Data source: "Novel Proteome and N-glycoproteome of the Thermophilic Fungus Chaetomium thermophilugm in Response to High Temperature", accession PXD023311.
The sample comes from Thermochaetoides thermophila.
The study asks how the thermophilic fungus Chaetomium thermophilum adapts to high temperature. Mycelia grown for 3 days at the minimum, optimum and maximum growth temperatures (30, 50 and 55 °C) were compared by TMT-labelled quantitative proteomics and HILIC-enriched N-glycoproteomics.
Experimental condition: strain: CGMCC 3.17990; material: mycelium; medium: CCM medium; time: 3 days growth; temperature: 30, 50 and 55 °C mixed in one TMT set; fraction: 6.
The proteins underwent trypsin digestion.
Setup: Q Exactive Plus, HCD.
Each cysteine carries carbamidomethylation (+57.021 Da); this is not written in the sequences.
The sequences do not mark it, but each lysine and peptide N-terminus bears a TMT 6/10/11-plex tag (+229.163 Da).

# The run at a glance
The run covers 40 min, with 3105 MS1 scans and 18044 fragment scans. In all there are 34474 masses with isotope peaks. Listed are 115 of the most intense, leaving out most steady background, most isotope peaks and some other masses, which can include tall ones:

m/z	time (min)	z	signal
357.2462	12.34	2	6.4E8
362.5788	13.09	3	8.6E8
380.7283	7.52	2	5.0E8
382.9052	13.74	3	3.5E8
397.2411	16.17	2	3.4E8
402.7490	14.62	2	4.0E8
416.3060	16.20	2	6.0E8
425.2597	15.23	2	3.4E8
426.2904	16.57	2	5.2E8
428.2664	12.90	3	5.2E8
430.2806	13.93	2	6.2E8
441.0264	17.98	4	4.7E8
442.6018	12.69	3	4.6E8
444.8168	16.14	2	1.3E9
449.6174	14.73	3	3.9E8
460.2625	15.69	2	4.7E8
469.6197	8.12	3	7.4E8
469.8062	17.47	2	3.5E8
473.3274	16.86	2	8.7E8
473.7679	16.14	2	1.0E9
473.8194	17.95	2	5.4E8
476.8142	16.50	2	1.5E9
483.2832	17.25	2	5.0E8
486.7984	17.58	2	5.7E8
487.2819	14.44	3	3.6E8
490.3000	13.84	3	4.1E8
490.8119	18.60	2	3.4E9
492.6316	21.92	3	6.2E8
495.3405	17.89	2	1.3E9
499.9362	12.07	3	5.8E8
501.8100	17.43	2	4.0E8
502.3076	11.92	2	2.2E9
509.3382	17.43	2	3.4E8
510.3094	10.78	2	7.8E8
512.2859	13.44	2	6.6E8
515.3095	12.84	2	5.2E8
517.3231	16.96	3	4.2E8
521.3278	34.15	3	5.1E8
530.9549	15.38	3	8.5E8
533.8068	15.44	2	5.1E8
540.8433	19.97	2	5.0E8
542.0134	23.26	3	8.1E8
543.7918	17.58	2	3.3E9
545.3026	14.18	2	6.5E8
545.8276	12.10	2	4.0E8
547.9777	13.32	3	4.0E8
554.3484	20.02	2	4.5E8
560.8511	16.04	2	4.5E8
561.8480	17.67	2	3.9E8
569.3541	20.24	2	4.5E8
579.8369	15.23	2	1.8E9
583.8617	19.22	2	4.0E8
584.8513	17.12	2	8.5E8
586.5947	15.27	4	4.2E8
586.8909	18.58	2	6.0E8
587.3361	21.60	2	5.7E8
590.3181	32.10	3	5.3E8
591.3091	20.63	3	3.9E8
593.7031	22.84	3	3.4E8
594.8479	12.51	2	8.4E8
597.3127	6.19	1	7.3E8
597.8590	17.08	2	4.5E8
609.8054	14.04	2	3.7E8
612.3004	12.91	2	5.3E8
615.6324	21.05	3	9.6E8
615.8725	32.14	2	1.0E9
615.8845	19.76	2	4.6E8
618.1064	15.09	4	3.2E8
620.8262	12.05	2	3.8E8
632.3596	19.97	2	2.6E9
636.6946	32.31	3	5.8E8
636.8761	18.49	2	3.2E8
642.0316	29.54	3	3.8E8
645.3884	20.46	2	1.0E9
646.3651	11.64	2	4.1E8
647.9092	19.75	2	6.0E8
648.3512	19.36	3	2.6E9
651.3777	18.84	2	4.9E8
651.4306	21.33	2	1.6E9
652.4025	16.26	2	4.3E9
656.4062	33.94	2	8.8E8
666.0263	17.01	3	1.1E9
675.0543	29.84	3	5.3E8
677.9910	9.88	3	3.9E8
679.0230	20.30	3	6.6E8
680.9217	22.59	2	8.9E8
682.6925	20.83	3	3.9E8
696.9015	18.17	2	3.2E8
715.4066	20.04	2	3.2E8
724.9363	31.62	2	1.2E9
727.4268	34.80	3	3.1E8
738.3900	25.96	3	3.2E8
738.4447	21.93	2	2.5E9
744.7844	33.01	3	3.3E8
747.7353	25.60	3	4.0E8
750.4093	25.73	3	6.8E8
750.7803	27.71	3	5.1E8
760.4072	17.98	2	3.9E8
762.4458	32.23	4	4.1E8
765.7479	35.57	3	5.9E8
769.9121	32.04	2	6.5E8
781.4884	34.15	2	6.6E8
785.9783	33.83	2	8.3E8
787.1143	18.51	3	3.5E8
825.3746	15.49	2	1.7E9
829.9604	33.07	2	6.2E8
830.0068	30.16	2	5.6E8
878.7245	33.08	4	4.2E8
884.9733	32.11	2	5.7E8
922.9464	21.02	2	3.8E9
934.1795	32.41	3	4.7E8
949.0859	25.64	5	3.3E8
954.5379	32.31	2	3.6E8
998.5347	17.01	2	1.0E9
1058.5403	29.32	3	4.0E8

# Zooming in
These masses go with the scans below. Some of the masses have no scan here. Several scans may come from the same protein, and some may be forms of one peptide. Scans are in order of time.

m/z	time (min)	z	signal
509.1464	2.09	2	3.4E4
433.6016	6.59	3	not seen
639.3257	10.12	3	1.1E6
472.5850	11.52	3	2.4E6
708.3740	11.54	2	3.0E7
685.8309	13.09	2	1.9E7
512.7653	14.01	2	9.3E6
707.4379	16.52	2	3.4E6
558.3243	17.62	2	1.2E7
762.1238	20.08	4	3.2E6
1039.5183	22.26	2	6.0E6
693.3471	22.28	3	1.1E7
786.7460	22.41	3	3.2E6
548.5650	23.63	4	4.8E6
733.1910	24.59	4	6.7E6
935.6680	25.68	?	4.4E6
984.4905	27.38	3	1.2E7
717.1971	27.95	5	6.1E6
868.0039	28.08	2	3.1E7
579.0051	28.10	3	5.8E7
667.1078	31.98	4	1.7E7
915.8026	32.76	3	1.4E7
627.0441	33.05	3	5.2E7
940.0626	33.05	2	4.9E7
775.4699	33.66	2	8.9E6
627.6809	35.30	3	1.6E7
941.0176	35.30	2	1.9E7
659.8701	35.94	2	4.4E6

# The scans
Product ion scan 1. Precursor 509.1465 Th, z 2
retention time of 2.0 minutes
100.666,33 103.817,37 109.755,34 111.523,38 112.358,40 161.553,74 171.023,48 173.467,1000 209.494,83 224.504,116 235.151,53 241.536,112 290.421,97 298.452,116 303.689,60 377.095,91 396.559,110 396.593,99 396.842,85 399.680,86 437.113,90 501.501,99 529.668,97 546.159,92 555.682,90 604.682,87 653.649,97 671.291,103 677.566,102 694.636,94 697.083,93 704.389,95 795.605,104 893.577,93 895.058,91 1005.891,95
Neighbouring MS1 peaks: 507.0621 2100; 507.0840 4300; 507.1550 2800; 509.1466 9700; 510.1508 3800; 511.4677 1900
Ranked matches: no peptide assigned

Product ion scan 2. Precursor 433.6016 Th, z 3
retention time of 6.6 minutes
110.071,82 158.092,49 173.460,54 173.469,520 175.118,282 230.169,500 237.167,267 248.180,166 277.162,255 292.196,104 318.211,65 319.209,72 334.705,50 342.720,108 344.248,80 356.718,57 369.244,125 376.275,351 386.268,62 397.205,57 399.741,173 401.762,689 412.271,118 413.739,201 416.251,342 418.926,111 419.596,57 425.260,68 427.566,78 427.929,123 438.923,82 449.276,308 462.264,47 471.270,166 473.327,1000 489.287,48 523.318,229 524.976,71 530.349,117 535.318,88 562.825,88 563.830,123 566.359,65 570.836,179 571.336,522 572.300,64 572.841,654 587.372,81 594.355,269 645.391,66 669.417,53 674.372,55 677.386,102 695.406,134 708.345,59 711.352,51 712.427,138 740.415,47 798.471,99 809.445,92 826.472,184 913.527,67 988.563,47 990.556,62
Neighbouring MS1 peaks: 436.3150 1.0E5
Ranked matches: {"RPGATNPK": 0.95}
From: peptidylprolyl isomerase (CTHT_0005290, G0RY38, Chaetomium thermophilum)
Marked peaks: 230.17 -> intact tag; 237.17 -> y2++; 356.72 -> b5++; 376.28 -> y1; 386.27 -> b1; 413.74 -> b6++; 427.93 -> p-NH3+++; 462.26 -> b7++; 473.33 -> y2; 523.32 -> b3-NH3; 587.37 -> y3; 594.36 -> b4-NH3; 695.41 -> b5-NH3; 712.43 -> b5; 798.47 -> y6-H2O; 809.45 -> b6-NH3; 826.47 -> b6; 913.53 -> y7

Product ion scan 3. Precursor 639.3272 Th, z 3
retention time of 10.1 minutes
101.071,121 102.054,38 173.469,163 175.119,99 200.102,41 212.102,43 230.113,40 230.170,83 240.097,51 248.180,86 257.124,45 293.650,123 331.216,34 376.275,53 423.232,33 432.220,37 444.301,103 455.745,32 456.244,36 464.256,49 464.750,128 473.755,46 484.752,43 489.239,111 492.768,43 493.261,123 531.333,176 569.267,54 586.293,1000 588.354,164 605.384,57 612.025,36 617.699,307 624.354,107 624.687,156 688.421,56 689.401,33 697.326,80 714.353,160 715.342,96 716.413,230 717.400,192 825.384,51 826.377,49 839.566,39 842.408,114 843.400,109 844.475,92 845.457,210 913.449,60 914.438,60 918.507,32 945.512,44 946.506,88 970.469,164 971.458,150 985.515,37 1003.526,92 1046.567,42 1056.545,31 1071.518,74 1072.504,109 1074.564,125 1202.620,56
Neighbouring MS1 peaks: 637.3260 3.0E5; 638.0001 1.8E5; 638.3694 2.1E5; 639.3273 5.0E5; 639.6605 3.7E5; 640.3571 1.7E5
Ranked matches: {"TLSGQQ[Deamidated]TGAQQPGGAER": 0.60, "TLSGQ[Deamidated]QTGAQQPGGAER": 0.40}
From: Replication protein A subunit (CTHT_0051760, G0SDH1, Chaetomium thermophilum)
Marked peaks (top candidate): 101.07 -> immonium Q; 102.05 -> immonium E; 175.12 -> y1; 200.10 -> internal AQ; 212.10 -> internal PGG; 230.11 -> internal TGA; 230.17 -> intact tag; 257.12 -> internal QQ; 293.65 -> y6++; 331.22 -> b1; 432.22 -> y4; 444.30 -> b2; 489.24 -> y5; 531.33 -> b3; 569.27 -> y6-NH3; 586.29 -> y6; 588.35 -> b4; 688.42 -> a5; 697.33 -> y7-NH3; 714.35 -> y7; 716.41 -> b5; 825.38 -> y8-NH3; 842.41 -> y8; 845.46 -> b6; 913.45 -> y9; 918.51 -> a7; 946.51 -> b7; 970.47 -> y10; 985.52 -> b8-H2O; 1003.53 -> b8; 1046.57 -> a9; 1056.55 -> b9-H2O; 1071.52 -> y11; 1074.56 -> b9; 1202.62 -> b10

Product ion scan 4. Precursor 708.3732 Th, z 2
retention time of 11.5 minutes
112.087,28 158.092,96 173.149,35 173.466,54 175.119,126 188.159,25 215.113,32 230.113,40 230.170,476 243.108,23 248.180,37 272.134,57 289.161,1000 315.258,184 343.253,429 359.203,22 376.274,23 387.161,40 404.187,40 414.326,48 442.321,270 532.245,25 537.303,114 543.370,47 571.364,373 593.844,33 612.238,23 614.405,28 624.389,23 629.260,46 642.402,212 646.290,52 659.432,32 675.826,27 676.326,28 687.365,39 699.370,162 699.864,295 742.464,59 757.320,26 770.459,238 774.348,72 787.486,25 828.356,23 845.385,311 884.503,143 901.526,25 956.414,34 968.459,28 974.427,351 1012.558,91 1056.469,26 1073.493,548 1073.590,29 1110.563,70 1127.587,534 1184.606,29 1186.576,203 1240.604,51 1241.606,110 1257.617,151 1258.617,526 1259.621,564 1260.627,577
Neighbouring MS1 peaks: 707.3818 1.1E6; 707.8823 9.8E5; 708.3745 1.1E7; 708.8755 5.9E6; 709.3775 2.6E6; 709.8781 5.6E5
Ranked matches: {"LVEAQNQDGGR": 0.99}
From: Uncharacterized protein (CTHT_0063810, G0SEH9, Chaetomium thermophilum)
Marked peaks: 112.09 -> immonium R-NH3; 158.09 -> y1-NH3; 175.12 -> y1; 215.11 -> y2-NH3; 230.17 -> intact tag; 243.11 -> internal QN; 272.13 -> y3-NH3; 289.16 -> y3; 315.26 -> a1; 343.25 -> b1; 387.16 -> y4-NH3; 404.19 -> y4; 414.33 -> a2; 442.32 -> b2; 532.25 -> y5; 543.37 -> a3; 571.36 -> b3; 614.41 -> a4; 624.39 -> b4-H2O; 629.26 -> y6-NH3; 642.40 -> b4; 646.29 -> y6; 699.37 -> p-H2O++; 699.86 -> p-NH3++; 742.46 -> a5; 757.32 -> y7-NH3; 770.46 -> b5; 774.35 -> y7; 828.36 -> y8-NH3; 845.39 -> y8; 884.50 -> b6; 956.41 -> y9-H2O; 974.43 -> y9; 1012.56 -> b7; 1056.47 -> y10-NH3; 1073.49 -> y10; 1110.56 -> b8-NH3; 1127.59 -> b8; 1184.61 -> b9

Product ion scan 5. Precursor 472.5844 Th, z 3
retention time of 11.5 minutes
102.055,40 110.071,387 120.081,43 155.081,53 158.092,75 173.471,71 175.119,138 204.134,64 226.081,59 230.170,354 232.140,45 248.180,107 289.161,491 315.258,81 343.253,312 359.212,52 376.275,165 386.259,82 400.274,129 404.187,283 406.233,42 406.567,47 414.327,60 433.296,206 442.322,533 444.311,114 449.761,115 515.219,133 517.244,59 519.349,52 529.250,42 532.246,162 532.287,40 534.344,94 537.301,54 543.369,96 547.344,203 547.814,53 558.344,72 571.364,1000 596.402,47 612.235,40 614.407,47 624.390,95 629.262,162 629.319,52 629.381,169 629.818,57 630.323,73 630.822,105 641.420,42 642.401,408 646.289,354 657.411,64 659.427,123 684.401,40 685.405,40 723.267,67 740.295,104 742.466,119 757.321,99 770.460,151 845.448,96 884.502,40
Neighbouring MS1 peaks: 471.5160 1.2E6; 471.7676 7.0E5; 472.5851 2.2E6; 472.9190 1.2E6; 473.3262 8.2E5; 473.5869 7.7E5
Same neutral mass as scan 4, in a different charge state and at about the same time. Recurring here: scan 4's b4, b5, b6, y1, y3, y4, y5 and y6.
Ranked matches: {"LVEAQNQDGGR": 0.99}
From: Uncharacterized protein (CTHT_0063810, G0SEH9, Chaetomium thermophilum)
Marked peaks: 102.06 -> immonium E; 158.09 -> y1-NH3; 175.12 -> y1; 230.17 -> intact tag; 232.14 -> y2; 289.16 -> y3; 315.26 -> a1; 343.25 -> b1; 404.19 -> y4; 414.33 -> a2; 442.32 -> b2; 515.22 -> y5-NH3; 532.25 -> y5; 543.37 -> a3; 571.36 -> b3; 614.41 -> a4; 624.39 -> b4-H2O; 629.26 -> y6-NH3; 642.40 -> b4; 646.29 -> y6; 742.47 -> a5; 757.32 -> y7-NH3; 770.46 -> b5; 884.50 -> b6

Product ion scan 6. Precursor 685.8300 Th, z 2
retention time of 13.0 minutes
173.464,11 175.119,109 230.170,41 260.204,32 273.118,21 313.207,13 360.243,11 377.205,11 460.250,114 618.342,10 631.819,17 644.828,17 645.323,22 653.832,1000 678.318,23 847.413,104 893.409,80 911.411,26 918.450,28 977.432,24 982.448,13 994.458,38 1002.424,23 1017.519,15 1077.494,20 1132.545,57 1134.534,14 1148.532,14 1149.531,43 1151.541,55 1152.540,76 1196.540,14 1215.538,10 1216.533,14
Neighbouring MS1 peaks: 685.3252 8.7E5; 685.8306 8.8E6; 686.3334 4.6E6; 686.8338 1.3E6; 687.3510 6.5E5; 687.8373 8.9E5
Ranked matches: {"M[Oxidation]TGFNDAVDR": 0.99}
From: Replication protein A subunit (CTHT_0051760, G0SDH1, Chaetomium thermophilum)
Marked peaks: 175.12 -> y1; 230.17 -> intact tag; 273.12 -> y2-NH3; 377.21 -> b1; 460.25 -> y4; 618.34 -> b4-CH4SO; 653.83 -> p-CH4SO++; 847.41 -> b6-CH4SO; 893.41 -> y8; 911.41 -> b6; 918.45 -> b7-CH4SO; 977.43 -> y9-NH3; 982.45 -> b7; 994.46 -> y9; 1017.52 -> b8-CH4SO; 1132.55 -> b9-CH4SO; 1196.54 -> b9

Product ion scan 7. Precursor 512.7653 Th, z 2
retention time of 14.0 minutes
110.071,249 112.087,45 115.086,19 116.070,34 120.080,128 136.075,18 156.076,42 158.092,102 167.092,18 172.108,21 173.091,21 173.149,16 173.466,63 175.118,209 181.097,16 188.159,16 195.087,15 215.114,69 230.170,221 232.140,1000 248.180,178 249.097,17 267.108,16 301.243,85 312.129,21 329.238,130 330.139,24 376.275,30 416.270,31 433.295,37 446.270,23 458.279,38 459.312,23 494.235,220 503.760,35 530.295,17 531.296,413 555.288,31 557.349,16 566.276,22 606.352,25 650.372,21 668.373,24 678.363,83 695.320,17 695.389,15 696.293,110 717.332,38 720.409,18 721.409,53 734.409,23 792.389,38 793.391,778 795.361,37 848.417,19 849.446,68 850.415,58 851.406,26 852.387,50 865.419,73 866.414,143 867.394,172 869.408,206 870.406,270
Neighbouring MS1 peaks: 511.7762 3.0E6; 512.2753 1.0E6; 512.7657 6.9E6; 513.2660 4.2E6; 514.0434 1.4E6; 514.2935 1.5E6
Ranked matches: {"VSDFN[Deamidated]GR": 0.99}
From: Replication protein A subunit (CTHT_0051760, G0SDH1, Chaetomium thermophilum)
Marked peaks: 112.09 -> immonium R-NH3; 120.08 -> immonium F; 158.09 -> y1-NH3; 175.12 -> y1; 215.11 -> y2-NH3; 230.17 -> intact tag; 232.14 -> y2; 301.24 -> a1; 329.24 -> b1; 330.14 -> y3-NH3; 416.27 -> b2; 494.24 -> y4; 503.76 -> p-H2O++; 531.30 -> b3; 650.37 -> a4; 678.36 -> b4; 696.29 -> y6; 793.39 -> b5; 850.42 -> b6

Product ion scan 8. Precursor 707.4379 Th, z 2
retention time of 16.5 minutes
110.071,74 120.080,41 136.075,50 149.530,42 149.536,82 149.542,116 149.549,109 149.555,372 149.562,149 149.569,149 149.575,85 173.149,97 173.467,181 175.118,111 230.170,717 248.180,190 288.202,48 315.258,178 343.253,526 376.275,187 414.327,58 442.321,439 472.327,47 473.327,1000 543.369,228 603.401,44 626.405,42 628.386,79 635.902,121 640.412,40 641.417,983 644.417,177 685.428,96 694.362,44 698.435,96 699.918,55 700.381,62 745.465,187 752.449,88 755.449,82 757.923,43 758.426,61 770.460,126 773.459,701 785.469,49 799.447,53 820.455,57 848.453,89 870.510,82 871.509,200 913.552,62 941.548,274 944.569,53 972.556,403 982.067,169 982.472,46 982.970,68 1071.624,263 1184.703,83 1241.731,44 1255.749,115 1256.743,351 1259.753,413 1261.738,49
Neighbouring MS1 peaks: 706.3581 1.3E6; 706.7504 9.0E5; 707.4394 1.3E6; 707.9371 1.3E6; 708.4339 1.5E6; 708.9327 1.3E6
Ranked matches: {"LVTTEPAPK": 0.99}
From: peptidylprolyl isomerase (CTHT_0005290, G0RY38, Chaetomium thermophilum)
Marked peaks: 230.17 -> intact tag; 315.26 -> a1; 343.25 -> b1; 376.28 -> y1; 414.33 -> a2; 442.32 -> b2; 473.33 -> y2; 543.37 -> b3; 626.41 -> b4-H2O; 641.42 -> y4; 644.42 -> b4; 698.44 -> p-H2O++; 745.47 -> a5; 752.45 -> y5-H2O; 755.45 -> b5-H2O; 770.46 -> y5; 773.46 -> b5; 870.51 -> b6; 871.51 -> y6; 913.55 -> a7; 941.55 -> b7; 972.56 -> y7; 1071.62 -> y8

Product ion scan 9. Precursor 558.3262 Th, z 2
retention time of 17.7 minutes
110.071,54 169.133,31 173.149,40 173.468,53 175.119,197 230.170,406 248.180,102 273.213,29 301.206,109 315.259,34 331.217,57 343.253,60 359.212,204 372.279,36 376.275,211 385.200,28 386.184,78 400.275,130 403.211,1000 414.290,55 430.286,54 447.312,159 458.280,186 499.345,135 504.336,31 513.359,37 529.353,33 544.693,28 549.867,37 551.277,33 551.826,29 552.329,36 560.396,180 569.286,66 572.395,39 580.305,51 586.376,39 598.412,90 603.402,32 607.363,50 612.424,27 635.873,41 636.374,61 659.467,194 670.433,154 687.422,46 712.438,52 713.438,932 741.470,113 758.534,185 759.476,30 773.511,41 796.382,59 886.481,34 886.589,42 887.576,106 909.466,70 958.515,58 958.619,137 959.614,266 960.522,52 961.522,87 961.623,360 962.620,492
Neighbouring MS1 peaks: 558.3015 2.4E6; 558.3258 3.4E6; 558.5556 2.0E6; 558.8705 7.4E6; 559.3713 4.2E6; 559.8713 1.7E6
Ranked matches: {"AVVVDPMR": 0.98}
From: DNA-directed RNA polymerases I and III subunit RPAC1 (CTHT_0057070, G0SCF9, Chaetomium thermophilum)
Marked peaks: 175.12 -> y1; 230.17 -> intact tag; 273.21 -> a1; 301.21 -> b1; 372.28 -> a2; 385.20 -> y3-H2O; 386.18 -> y3-NH3; 400.28 -> b2; 403.21 -> y3; 499.35 -> b3; 598.41 -> b4; 713.44 -> b5

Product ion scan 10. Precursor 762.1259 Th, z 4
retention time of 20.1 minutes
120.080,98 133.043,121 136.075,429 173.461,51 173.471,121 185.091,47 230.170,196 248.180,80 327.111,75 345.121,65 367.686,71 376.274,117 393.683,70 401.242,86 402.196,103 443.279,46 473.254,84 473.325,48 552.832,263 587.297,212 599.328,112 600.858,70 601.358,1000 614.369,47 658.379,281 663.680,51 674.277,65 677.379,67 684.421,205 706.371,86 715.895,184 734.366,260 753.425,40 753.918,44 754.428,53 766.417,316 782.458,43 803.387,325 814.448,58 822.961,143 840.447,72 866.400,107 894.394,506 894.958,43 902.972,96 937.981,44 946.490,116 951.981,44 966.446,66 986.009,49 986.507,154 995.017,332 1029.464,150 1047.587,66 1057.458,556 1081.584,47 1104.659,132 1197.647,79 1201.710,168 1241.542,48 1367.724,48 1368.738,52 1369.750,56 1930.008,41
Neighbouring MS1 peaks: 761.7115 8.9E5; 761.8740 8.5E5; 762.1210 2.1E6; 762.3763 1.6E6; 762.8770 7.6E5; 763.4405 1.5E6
Ranked matches: {"QDNFCYPSCLTDNPPCNKK": 0.99}
From: Replication protein A subunit (CTHT_0051760, G0SDH1, Chaetomium thermophilum)
Marked peaks: 120.08 -> immonium F; 133.04 -> immonium C(cam); 136.08 -> immonium Y; 185.09 -> internal PS; 230.17 -> intact tag; 327.11 -> internal PSC-H2O; 345.12 -> internal PSC; 376.27 -> y1; 401.24 -> y6+++; 473.25 -> b2; 552.83 -> y5++; 587.30 -> b3; 601.36 -> y6++; 658.38 -> y7++; 663.68 -> y13+++; 674.28 -> internal PSCLTD; 706.37 -> a4; 715.90 -> y8++; 734.37 -> b4; 766.42 -> y9++; 814.45 -> y10-NH3++; 822.96 -> y10++; 866.40 -> a5; 894.39 -> b5; 902.97 -> y11++; 937.98 -> y12-NH3++; 946.49 -> y12++; 986.01 -> y13-H2O++; 986.51 -> y13-NH3++; 995.02 -> y13++; 1029.46 -> a6; 1057.46 -> b6; 1104.66 -> y5; 1201.71 -> y6; 1241.54 -> b8

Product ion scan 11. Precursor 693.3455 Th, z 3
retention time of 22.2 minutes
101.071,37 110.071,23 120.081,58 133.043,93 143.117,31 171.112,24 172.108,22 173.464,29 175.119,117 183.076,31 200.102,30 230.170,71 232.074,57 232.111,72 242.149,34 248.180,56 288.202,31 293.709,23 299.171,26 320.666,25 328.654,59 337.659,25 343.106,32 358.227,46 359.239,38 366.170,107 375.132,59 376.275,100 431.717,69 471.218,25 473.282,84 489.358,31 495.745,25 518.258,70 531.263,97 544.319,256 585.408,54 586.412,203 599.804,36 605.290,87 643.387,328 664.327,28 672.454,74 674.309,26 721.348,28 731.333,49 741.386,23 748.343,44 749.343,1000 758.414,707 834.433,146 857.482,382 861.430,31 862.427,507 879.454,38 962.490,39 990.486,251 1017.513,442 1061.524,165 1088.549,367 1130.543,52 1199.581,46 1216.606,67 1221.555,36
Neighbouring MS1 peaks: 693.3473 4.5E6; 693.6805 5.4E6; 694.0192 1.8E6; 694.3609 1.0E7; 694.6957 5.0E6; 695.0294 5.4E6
Ranked matches: {"QCSSGLQACVDVANAIR": 0.99}
From: acetyl-CoA C-acyltransferase (CTHT_0042470, G0SAJ1, Chaetomium thermophilum)
Marked peaks: 101.07 -> immonium Q; 133.04 -> immonium C(cam); 143.12 -> internal GL-CO; 171.11 -> internal GL; 172.11 -> internal QA-CO; 175.12 -> y1; 200.10 -> internal QA; 230.17 -> intact tag; 232.07 -> internal AC; 242.15 -> internal LQ; 288.20 -> y2; 299.17 -> internal GLQ; 358.23 -> b1; 359.24 -> y3; 375.13 -> internal CVD; 473.28 -> y4; 518.26 -> b2; 544.32 -> y5; 599.80 -> y11-H2O++; 605.29 -> b3; 643.39 -> y6; 674.31 -> b4-H2O; 721.35 -> a5; 731.33 -> b5-H2O; 741.39 -> y7-NH3; 749.34 -> b5; 758.41 -> y7; 834.43 -> a6; 857.48 -> y8; 862.43 -> b6; 962.49 -> a7; 990.49 -> b7; 1017.51 -> y9; 1061.52 -> b8; 1088.55 -> y10; 1199.58 -> y11-NH3; 1216.61 -> y11; 1221.56 -> b9

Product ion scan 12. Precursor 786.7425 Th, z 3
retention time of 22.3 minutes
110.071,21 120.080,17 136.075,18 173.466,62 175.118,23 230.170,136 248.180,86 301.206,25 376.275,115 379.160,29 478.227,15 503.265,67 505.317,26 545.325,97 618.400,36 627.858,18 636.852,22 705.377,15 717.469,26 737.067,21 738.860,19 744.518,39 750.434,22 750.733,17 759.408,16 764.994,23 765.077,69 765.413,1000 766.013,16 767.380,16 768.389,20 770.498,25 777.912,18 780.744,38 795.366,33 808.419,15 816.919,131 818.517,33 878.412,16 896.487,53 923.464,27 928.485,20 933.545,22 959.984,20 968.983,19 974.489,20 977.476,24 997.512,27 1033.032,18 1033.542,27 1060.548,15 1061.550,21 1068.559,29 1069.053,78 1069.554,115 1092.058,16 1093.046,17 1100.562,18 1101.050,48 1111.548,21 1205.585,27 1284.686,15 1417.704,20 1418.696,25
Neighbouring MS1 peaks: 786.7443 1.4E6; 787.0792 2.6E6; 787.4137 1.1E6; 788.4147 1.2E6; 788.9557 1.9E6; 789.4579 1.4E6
Ranked matches: {"ASDYEM[Oxidation]VIDRDTVIEK": 0.99}
From: Replication protein A subunit (CTHT_0051760, G0SDH1, Chaetomium thermophilum)
Marked peaks: 136.08 -> immonium Y; 230.17 -> intact tag; 301.21 -> b1; 376.28 -> y1; 503.27 -> b3; 505.32 -> y2; 545.33 -> y7++; 618.40 -> y3; 717.47 -> y4; 765.41 -> p-CH4SO+++; 767.38 -> a5; 780.74 -> p-H2O+++; 795.37 -> b5; 818.52 -> y5; 878.41 -> b6-CH4SO; 896.49 -> y13-CH4SO++; 928.49 -> y13++; 933.55 -> y6; 977.48 -> y14-NH3++; 1205.59 -> b9-CH4SO

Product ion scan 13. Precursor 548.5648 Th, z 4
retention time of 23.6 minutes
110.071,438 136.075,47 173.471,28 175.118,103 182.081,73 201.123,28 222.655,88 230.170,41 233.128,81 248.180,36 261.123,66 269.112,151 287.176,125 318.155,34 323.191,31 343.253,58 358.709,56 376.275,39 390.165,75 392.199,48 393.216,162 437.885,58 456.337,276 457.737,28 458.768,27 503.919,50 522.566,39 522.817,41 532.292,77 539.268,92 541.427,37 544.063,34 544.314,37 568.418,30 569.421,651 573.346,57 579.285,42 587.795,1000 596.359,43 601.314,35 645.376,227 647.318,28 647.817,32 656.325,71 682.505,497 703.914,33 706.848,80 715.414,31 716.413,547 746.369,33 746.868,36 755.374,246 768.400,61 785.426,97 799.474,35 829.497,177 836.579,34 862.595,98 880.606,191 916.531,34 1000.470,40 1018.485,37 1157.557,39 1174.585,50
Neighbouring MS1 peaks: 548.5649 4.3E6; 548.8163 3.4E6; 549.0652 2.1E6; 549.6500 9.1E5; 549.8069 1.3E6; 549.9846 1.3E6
Ranked matches: {"LLIIPTHPYEPDEIRR": 0.99}
From: RuvB-like helicase (CTHT_0006820, G0RYI5, Chaetomium thermophilum)
Marked peaks: 110.07 -> immonium H; 136.08 -> immonium Y; 175.12 -> y1; 222.66 -> y3++; 230.17 -> intact tag; 233.13 -> internal PY-CO; 261.12 -> internal PY; 287.18 -> y4++; 343.25 -> b1; 390.17 -> internal PYE; 392.20 -> y9+++; 393.22 -> y6++; 437.89 -> y10+++; 456.34 -> b2; 457.74 -> y7++; 503.92 -> y12+++; 539.27 -> y8++; 541.43 -> a3; 544.06 -> p-H2O++++; 544.31 -> p-NH3++++; 569.42 -> b3; 573.35 -> y4; 579.29 -> y9-NH3++; 587.80 -> y9++; 647.32 -> y10-H2O++; 647.82 -> y10-NH3++; 656.33 -> y10++; 682.51 -> b4; 703.91 -> b10++; 706.85 -> y11++; 746.37 -> y12-H2O++; 746.87 -> y12-NH3++; 755.37 -> y12++; 768.40 -> y6-NH3; 785.43 -> y6; 862.60 -> b6-H2O; 880.61 -> b6; 1157.56 -> y9-NH3; 1174.59 -> y9

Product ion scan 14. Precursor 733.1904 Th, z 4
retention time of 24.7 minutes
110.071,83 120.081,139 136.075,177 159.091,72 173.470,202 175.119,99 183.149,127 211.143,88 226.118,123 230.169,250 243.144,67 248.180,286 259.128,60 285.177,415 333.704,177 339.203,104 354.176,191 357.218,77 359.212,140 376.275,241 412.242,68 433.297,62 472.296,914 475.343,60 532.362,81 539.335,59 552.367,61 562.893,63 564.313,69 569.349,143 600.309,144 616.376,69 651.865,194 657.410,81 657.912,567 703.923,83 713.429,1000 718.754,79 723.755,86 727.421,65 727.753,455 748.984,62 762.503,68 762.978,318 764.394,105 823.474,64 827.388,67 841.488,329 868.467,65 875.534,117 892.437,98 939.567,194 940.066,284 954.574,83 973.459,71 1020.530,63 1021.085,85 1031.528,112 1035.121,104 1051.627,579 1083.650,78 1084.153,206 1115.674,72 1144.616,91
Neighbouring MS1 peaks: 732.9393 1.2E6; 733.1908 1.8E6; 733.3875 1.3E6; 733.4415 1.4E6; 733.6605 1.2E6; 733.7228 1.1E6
Ranked matches: {"ELPPPPPKPLPQQPLQPSLLQR selected as M+1": 0.99}
From: Uncharacterized protein (CTHT_0063810, G0SEH9, Chaetomium thermophilum)
Marked peaks: 175.12 -> y1; 183.15 -> internal LP-CO; 211.14 -> internal LP; 226.12 -> internal PQ; 230.17 -> intact tag; 339.20 -> internal LPQ; 354.18 -> internal PQQ; 357.22 -> y6++; 359.21 -> b1; 412.24 -> y7-H2O++; 472.30 -> b2; 552.37 -> internal PPK; 564.31 -> internal PLPQQ; 569.35 -> b3; 616.38 -> y5; 657.91 -> b8++; 713.43 -> y6; 762.50 -> internal PPKPL; 762.98 -> b10++; 823.47 -> y7-H2O; 841.49 -> y7; 875.53 -> b12++; 939.57 -> b13++; 940.07 -> b13++ M+1; 954.57 -> y8; 1035.12 -> y16++; 1051.63 -> y9; 1083.65 -> y17++; 1084.15 -> y17++ M+1

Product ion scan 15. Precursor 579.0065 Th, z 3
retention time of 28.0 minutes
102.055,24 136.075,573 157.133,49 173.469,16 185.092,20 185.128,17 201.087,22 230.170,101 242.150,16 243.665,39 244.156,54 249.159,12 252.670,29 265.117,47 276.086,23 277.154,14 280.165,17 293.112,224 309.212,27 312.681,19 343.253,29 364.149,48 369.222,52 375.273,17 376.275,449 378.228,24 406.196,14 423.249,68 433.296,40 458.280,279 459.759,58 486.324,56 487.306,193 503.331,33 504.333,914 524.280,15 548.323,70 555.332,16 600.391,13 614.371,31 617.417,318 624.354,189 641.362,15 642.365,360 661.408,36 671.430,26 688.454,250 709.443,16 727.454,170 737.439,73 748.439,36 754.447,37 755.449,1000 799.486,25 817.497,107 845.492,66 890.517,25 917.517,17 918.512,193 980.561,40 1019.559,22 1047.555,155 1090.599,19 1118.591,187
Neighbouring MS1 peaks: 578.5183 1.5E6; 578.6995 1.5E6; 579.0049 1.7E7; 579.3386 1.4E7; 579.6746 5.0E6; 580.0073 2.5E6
Ranked matches: {"LDPSIYEAIQK": 0.99}
From: RuvB-like helicase (CTHT_0006820, G0RYI5, Chaetomium thermophilum)
Marked peaks: 102.06 -> immonium E; 136.08 -> immonium Y; 157.13 -> internal AI-CO; 185.09 -> internal PS; 185.13 -> internal AI; 201.09 -> internal EA; 230.17 -> intact tag; 242.15 -> internal IQ; 244.16 -> y2-NH3++; 249.16 -> internal IY-CO; 252.67 -> y2++; 265.12 -> internal YE-CO; 277.15 -> internal IY; 293.11 -> internal YE; 309.21 -> y3++; 343.25 -> b1; 364.15 -> internal YEA; 376.28 -> y1; 406.20 -> internal IYE; 458.28 -> b2; 486.32 -> y2-H2O; 487.31 -> y2-NH3; 504.33 -> y2; 555.33 -> b3; 600.39 -> y3-NH3; 614.37 -> a4; 617.42 -> y3; 624.35 -> b4-H2O; 642.37 -> b4; 671.43 -> y4-NH3; 688.45 -> y4; 727.45 -> a5; 737.44 -> b5-H2O; 755.45 -> b5; 799.49 -> y5-H2O; 817.50 -> y5; 890.52 -> a6; 918.51 -> b6; 980.56 -> y6; 1019.56 -> a7; 1047.56 -> b7; 1090.60 -> a8; 1118.59 -> b8

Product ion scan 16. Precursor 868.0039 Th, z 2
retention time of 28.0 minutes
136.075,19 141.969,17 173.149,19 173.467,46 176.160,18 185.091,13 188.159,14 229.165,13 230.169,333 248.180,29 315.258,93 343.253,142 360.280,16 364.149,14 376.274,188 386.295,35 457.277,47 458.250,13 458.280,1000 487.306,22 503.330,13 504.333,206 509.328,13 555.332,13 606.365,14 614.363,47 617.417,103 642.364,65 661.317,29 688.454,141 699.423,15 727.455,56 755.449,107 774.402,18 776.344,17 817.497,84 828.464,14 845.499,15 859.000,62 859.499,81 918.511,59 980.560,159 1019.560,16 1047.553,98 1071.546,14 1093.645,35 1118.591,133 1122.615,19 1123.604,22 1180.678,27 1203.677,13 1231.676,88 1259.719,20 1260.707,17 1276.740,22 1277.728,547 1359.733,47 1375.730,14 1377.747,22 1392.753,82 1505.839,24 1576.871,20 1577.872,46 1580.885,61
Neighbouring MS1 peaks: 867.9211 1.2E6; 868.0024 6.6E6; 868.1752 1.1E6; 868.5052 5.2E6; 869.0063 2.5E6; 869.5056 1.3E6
Same neutral mass as scan 15, at another charge and at about the same time. Shared peaks include scan 15's b7, b8, y1, y2, y3, y4, y5 and y6.
Ranked matches: {"LDPSIYEAIQK": 0.99}
From: RuvB-like helicase (CTHT_0006820, G0RYI5, Chaetomium thermophilum)
Marked peaks: 136.08 -> immonium Y; 185.09 -> internal PS; 230.17 -> intact tag; 315.26 -> a1; 343.25 -> b1; 364.15 -> internal YEA; 376.27 -> y1; 458.28 -> b2; 487.31 -> y2-NH3; 504.33 -> y2; 555.33 -> b3; 617.42 -> y3; 642.36 -> b4; 661.32 -> internal PSIYEA; 688.45 -> y4; 727.46 -> a5; 755.45 -> b5; 817.50 -> y5; 859.00 -> p-H2O++; 859.50 -> p-NH3++; 918.51 -> b6; 980.56 -> y6; 1019.56 -> a7; 1047.55 -> b7; 1093.65 -> y7; 1118.59 -> b8; 1180.68 -> y8; 1203.68 -> a9; 1231.68 -> b9; 1259.72 -> y9-H2O; 1260.71 -> y9-NH3; 1277.73 -> y9; 1359.73 -> b10; 1375.73 -> y10-NH3; 1392.75 -> y10

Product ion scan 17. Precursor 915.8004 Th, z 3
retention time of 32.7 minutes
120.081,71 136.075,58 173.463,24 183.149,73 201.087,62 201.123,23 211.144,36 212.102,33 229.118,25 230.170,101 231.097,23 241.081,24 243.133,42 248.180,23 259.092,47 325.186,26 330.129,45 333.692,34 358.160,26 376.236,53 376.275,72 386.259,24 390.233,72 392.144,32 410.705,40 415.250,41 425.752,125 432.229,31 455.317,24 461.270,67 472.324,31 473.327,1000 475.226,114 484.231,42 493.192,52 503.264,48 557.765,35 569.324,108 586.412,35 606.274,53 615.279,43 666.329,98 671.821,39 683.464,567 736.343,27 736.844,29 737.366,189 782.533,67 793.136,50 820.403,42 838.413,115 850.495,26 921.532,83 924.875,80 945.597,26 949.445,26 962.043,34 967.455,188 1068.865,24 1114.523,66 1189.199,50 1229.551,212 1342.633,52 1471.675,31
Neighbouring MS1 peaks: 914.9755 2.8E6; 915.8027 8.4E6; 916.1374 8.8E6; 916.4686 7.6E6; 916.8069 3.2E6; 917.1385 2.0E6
Ranked matches: {"SDAYATEFDLEAEEYVPIPK": 0.99}
From: RuvB-like helicase (CTHT_0006820, G0RYI5, Chaetomium thermophilum)
Marked peaks: 120.08 -> immonium F; 136.08 -> immonium Y; 183.15 -> internal PI-CO; 201.09 -> internal EA; 201.12 -> internal DL-CO; 211.14 -> internal PI; 229.12 -> internal DL; 230.17 -> intact tag; 231.10 -> internal TE; 241.08 -> internal EE-H2O; 243.13 -> internal LE; 259.09 -> internal EE; 330.13 -> internal EAE; 358.16 -> internal DLE; 376.28 -> y1; 392.14 -> internal EFD; 432.23 -> b2; 455.32 -> y2-H2O; 473.33 -> y2; 493.19 -> internal TEFD; 503.26 -> b3; 586.41 -> y3; 666.33 -> b4; 683.46 -> y4; 737.37 -> b5; 782.53 -> y5; 820.40 -> b6-H2O; 838.41 -> b6; 945.60 -> y6; 949.45 -> b7-H2O; 967.46 -> b7; 1114.52 -> b8; 1229.55 -> b9; 1342.63 -> b10; 1471.68 -> b11

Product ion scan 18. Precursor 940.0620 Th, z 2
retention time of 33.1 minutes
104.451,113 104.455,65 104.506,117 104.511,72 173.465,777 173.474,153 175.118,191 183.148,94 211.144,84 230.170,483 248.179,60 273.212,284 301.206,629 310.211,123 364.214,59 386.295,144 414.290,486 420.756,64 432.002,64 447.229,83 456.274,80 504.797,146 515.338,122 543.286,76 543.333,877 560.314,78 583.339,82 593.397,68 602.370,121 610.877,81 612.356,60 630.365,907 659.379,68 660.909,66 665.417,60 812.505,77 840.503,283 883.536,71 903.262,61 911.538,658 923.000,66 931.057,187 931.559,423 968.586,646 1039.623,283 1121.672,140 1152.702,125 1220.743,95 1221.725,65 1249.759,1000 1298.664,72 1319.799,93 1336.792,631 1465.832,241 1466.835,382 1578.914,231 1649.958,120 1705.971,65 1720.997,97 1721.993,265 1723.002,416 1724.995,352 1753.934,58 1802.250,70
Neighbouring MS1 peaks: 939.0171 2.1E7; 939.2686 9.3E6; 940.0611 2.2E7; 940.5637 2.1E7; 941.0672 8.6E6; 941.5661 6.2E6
Ranked matches: {"ALESPIAPIVVLASNR": 0.99}
From: RuvB-like helicase (CTHT_0006820, G0RYI5, Chaetomium thermophilum)
Marked peaks: 175.12 -> y1; 183.15 -> internal PI-CO; 211.14 -> internal PI; 230.17 -> intact tag; 273.21 -> a1; 301.21 -> b1; 310.21 -> internal PIV; 386.30 -> a2; 414.29 -> b2; 447.23 -> y4; 515.34 -> a3; 543.29 -> y5-NH3; 543.33 -> b3; 560.31 -> y5; 593.40 -> internal PIVVLA; 602.37 -> a4; 612.36 -> b4-H2O; 630.37 -> b4; 659.38 -> y6; 812.51 -> a6; 840.50 -> b6; 883.54 -> a7; 911.54 -> b7; 931.06 -> p-H2O++; 968.59 -> y9; 1039.62 -> y10; 1121.67 -> b9; 1152.70 -> y11; 1220.74 -> b10; 1249.76 -> y12; 1319.80 -> b11; 1336.79 -> y13; 1465.83 -> y14; 1466.84 -> y14 M+1; 1578.91 -> y15

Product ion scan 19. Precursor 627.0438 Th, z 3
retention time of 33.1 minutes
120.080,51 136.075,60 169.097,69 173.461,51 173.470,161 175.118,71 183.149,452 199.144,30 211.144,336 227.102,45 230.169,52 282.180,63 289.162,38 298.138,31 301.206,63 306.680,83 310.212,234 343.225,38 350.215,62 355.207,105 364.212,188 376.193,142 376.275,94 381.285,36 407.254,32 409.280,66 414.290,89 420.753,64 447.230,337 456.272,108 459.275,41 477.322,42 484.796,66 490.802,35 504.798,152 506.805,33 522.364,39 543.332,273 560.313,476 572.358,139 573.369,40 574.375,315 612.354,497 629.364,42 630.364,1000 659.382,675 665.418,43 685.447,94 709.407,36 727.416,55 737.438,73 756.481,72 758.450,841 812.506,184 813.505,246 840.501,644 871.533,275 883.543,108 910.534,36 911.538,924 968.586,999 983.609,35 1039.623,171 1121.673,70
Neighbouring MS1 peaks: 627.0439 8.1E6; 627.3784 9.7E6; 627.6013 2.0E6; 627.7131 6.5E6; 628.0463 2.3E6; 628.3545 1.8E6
The same neutral mass as scan 18, at another charge and at about the same time. Shared peaks include scan 18's b7, b9, y1, y4, y5, y6, y9 and y10.
Ranked matches: {"ALESPIAPIVVLASNR": 0.99}
From: RuvB-like helicase (CTHT_0006820, G0RYI5, Chaetomium thermophilum)
Marked peaks: 169.10 -> internal AP; 175.12 -> y1; 183.15 -> internal PI-CO; 199.14 -> internal VV; 211.14 -> internal PI; 230.17 -> intact tag; 282.18 -> internal PIA; 289.16 -> y2; 301.21 -> b1; 310.21 -> internal PIV; 376.19 -> y3; 409.28 -> internal PIVV; 414.29 -> b2; 447.23 -> y4; 484.80 -> y9++; 522.36 -> internal PIVVL; 543.33 -> b3; 560.31 -> y5; 612.35 -> b4-H2O; 630.36 -> b4; 659.38 -> y6; 709.41 -> b5-H2O; 727.42 -> b5; 758.45 -> y7; 812.51 -> a6; 840.50 -> b6; 871.53 -> y8; 883.54 -> a7; 911.54 -> b7; 968.59 -> y9; 1039.62 -> y10; 1121.67 -> b9

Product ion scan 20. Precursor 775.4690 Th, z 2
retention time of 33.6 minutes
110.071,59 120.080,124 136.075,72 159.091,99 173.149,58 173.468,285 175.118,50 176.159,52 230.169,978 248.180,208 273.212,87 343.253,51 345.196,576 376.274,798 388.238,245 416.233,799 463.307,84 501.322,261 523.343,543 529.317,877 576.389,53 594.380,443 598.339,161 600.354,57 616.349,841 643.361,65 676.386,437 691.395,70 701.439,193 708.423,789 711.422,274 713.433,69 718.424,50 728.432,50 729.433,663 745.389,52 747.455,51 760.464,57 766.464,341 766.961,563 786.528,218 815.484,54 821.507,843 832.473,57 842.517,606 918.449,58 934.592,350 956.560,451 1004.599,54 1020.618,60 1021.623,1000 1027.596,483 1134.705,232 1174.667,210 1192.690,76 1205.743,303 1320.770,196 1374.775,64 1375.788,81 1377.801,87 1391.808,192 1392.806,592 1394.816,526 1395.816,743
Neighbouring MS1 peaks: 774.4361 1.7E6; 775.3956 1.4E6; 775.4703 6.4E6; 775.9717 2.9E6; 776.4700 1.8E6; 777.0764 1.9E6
Ranked matches: {"DAISILNAFK": 0.99}
From: peptidylprolyl isomerase (CTHT_0005290, G0RY38, Chaetomium thermophilum)
Marked peaks: 120.08 -> immonium F; 230.17 -> intact tag; 345.20 -> b1; 376.27 -> y1; 388.24 -> a2; 416.23 -> b2; 501.32 -> a3; 523.34 -> y2; 529.32 -> b3; 594.38 -> y3; 598.34 -> b4-H2O; 616.35 -> b4; 691.40 -> y4-NH3; 701.44 -> a5; 708.42 -> y4; 711.42 -> b5-H2O; 729.43 -> b5; 766.46 -> p-H2O++; 766.96 -> p-NH3++; 821.51 -> y5; 842.52 -> b6; 934.59 -> y6; 956.56 -> b7; 1004.60 -> y7-NH3; 1021.62 -> y7; 1027.60 -> b8; 1134.71 -> y8; 1174.67 -> b9; 1205.74 -> y9

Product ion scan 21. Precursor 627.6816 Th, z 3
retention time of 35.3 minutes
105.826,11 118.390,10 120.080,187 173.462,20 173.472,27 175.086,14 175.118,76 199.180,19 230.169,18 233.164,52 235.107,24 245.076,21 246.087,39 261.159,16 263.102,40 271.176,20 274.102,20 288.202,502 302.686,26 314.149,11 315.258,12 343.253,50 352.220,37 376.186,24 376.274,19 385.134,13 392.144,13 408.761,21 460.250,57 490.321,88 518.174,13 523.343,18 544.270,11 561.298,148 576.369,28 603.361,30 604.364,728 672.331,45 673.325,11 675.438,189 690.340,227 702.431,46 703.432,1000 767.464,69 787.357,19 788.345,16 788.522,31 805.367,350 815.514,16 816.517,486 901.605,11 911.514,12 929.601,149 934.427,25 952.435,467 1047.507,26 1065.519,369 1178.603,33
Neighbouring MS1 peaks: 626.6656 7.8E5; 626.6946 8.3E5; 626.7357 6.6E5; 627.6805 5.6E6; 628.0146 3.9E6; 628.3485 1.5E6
Ranked matches: {"LFNVILFDETGDIR": 0.99}
From: Replication protein A subunit (CTHT_0051760, G0SDH1, Chaetomium thermophilum)
Marked peaks: 120.08 -> immonium F; 175.12 -> y1; 230.17 -> intact tag; 233.16 -> internal LF-CO; 235.11 -> internal FD-CO; 245.08 -> internal DE; 261.16 -> internal LF; 263.10 -> internal FD; 271.18 -> y2-NH3; 274.10 -> internal TGD; 288.20 -> y2; 315.26 -> a1; 343.25 -> b1; 376.19 -> internal LFD; 392.14 -> internal FDE; 460.25 -> y4; 490.32 -> b2; 544.27 -> y5-NH3; 561.30 -> y5; 576.37 -> a3; 604.36 -> b3; 672.33 -> y6-H2O; 675.44 -> a4; 690.34 -> y6; 703.43 -> b4; 787.36 -> y7-H2O; 788.35 -> y7-NH3; 788.52 -> a5; 805.37 -> y7; 816.52 -> b5; 901.61 -> a6; 929.60 -> b6; 934.43 -> y8-H2O; 952.44 -> y8; 1047.51 -> y9-H2O; 1065.52 -> y9; 1178.60 -> y10

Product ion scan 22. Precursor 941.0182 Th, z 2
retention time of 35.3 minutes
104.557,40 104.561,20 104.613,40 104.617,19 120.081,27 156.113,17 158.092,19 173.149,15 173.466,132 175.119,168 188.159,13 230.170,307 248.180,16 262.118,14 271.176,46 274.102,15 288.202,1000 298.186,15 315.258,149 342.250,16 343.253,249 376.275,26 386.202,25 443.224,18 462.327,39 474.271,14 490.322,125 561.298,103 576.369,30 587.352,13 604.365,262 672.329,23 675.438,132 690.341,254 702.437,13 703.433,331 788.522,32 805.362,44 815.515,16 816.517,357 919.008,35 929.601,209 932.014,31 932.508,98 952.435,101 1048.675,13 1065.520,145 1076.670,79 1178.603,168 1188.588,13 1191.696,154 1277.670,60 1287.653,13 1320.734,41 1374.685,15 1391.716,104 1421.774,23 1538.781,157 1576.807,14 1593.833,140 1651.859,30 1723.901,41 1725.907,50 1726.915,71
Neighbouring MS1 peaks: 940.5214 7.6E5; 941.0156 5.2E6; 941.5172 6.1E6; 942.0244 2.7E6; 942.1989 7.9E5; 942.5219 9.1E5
The same neutral mass as scan 21, at another charge and at about the same time. Shared peaks include that scan's y1, y2, y5, y6, y7, y8, y9 and y10.
Ranked matches: {"LFNVILFDETGDIR": 0.99}
From: Replication protein A subunit (CTHT_0051760, G0SDH1, Chaetomium thermophilum)
Marked peaks: 120.08 -> immonium F; 158.09 -> y1-NH3; 175.12 -> y1; 230.17 -> intact tag; 262.12 -> internal FN; 271.18 -> y2-NH3; 274.10 -> internal TGD; 288.20 -> y2; 315.26 -> a1; 343.25 -> b1; 386.20 -> y3-NH3; 443.22 -> y4-NH3; 462.33 -> a2; 474.27 -> internal FNVI; 490.32 -> b2; 561.30 -> y5; 576.37 -> a3; 604.37 -> b3; 672.33 -> y6-H2O; 675.44 -> a4; 690.34 -> y6; 703.43 -> b4; 788.52 -> a5; 805.36 -> y7; 816.52 -> b5; 929.60 -> b6; 932.01 -> p-H2O++; 932.51 -> p-NH3++; 952.44 -> y8; 1048.68 -> a7; 1065.52 -> y9; 1076.67 -> b7; 1178.60 -> y10; 1191.70 -> b8; 1277.67 -> y11; 1320.73 -> b9; 1374.69 -> y12-NH3; 1391.72 -> y12; 1421.77 -> b10; 1538.78 -> y13; 1576.81 -> b12-NH3; 1593.83 -> b12

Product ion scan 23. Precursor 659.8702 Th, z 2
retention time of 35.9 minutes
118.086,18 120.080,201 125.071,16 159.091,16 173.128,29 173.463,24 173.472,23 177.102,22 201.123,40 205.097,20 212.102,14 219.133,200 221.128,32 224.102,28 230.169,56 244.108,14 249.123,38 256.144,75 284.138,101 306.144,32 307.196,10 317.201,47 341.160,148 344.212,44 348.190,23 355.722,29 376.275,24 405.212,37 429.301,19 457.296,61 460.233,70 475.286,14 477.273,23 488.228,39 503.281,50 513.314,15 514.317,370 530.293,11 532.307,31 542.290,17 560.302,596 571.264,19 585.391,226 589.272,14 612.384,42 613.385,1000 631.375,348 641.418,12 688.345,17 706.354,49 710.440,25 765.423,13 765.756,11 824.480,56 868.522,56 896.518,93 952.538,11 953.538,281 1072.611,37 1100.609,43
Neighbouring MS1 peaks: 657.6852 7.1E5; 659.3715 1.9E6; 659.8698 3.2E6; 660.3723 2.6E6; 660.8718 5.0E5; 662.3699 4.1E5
Ranked matches: {"NLGVPWGFTV": 0.99}
From: Uncharacterized protein (CTHT_0018540, G0S2U7, Chaetomium thermophilum)
Marked peaks: 118.09 -> y1; 120.08 -> immonium F; 159.09 -> immonium W; 177.10 -> internal GF-CO; 201.12 -> y2-H2O; 205.10 -> internal GF; 219.13 -> y2; 221.13 -> internal FT-CO; 230.17 -> intact tag; 244.11 -> internal WG; 249.12 -> internal FT; 256.14 -> internal PW-CO; 284.14 -> internal PW; 306.14 -> internal GFT; 341.16 -> internal PWG; 344.21 -> b1; 348.19 -> y3-H2O; 405.21 -> y4-H2O; 429.30 -> a2; 457.30 -> b2; 488.23 -> internal PWGF; 514.32 -> b3; 585.39 -> a4; 589.27 -> internal PWGFT; 613.39 -> b4; 688.35 -> y6-H2O; 706.35 -> y6; 710.44 -> b5; 868.52 -> a6; 896.52 -> b6; 953.54 -> b7; 1072.61 -> a8; 1100.61 -> b8

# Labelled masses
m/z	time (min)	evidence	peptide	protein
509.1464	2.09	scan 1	unlabelled	-
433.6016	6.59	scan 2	RPGATNPK	peptidylprolyl isomerase (G0RY38)
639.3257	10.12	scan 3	TLSGQQ[Deamidated]TGAQQPGGAER (site uncertain)	Replication protein A subunit (G0SDH1)
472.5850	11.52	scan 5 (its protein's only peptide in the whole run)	LVEAQNQDGGR	Uncharacterized protein (G0SEH9) (rests on one peptide)
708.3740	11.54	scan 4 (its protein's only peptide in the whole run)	LVEAQNQDGGR	Uncharacterized protein (G0SEH9) (rests on one peptide)
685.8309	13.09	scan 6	M[Oxidation]TGFNDAVDR	Replication protein A subunit (G0SDH1)
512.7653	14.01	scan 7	VSDFN[Deamidated]GR	Replication protein A subunit (G0SDH1)
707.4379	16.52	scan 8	LVTTEPAPK	peptidylprolyl isomerase (G0RY38)
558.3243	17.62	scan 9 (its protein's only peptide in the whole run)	AVVVDPMR	DNA-directed RNA polymerases I and III subunit RPAC1 (G0SCF9) (rests on one peptide)
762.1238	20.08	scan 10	QDNFCYPSCLTDNPPCNKK	Replication protein A subunit (G0SDH1)
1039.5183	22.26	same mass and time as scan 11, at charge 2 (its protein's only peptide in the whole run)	QCSSGLQACVDVANAIR	acetyl-CoA C-acyltransferase (G0SAJ1) (rests on one peptide)
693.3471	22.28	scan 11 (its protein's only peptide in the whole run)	QCSSGLQACVDVANAIR	acetyl-CoA C-acyltransferase (G0SAJ1) (rests on one peptide)
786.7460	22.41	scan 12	ASDYEM[Oxidation]VIDRDTVIEK	Replication protein A subunit (G0SDH1)
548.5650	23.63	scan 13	LLIIPTHPYEPDEIRR	RuvB-like helicase (G0RYI5)
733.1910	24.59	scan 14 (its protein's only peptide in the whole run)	ELPPPPPKPLPQQPLQPSLLQR selected as M+1	Uncharacterized protein (G0SEH9) (rests on one peptide)
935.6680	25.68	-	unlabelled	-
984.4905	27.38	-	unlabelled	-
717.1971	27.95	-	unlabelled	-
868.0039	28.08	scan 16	LDPSIYEAIQK	RuvB-like helicase (G0RYI5)
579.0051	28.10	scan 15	LDPSIYEAIQK	RuvB-like helicase (G0RYI5)
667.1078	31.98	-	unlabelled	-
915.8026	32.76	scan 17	SDAYATEFDLEAEEYVPIPK	RuvB-like helicase (G0RYI5)
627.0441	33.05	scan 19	ALESPIAPIVVLASNR	RuvB-like helicase (G0RYI5)
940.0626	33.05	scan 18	ALESPIAPIVVLASNR	RuvB-like helicase (G0RYI5)
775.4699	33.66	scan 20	DAISILNAFK	peptidylprolyl isomerase (G0RY38)
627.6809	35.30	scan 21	LFNVILFDETGDIR	Replication protein A subunit (G0SDH1)
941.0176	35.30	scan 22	LFNVILFDETGDIR	Replication protein A subunit (G0SDH1)
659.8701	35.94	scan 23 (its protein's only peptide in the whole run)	NLGVPWGFTV	Uncharacterized protein (G0S2U7) (rests on one peptide)

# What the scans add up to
- Scans 2, 8 and 20: 3 peptides of peptidylprolyl isomerase (CTHT_0005290, G0RY38, Chaetomium thermophilum). These scans cover residues 302-310, 390-397 and 401-410 of its 577 residues.
- Scans 3, 6, 7, 10, 12, 21 and 22: 6 peptides of Replication protein A subunit (CTHT_0051760, G0SDH1, Chaetomium thermophilum). These scans cover residues 37-53, 221-244, 273-288, 383-389 and 474-492 of its 617 residues.
- Scans 4, 5 and 14: 2 peptides of Uncharacterized protein (CTHT_0063810, G0SEH9, Chaetomium thermophilum). These scans cover residues 264-274 and 421-442 of its 653 residues.
- Scans 13, 15, 16, 17, 18 and 19: 4 peptides of RuvB-like helicase (CTHT_0006820, G0RYI5, Chaetomium thermophilum). These scans cover residues 173-183, 207-226, 319-334 and 359-374 of its 462 residues.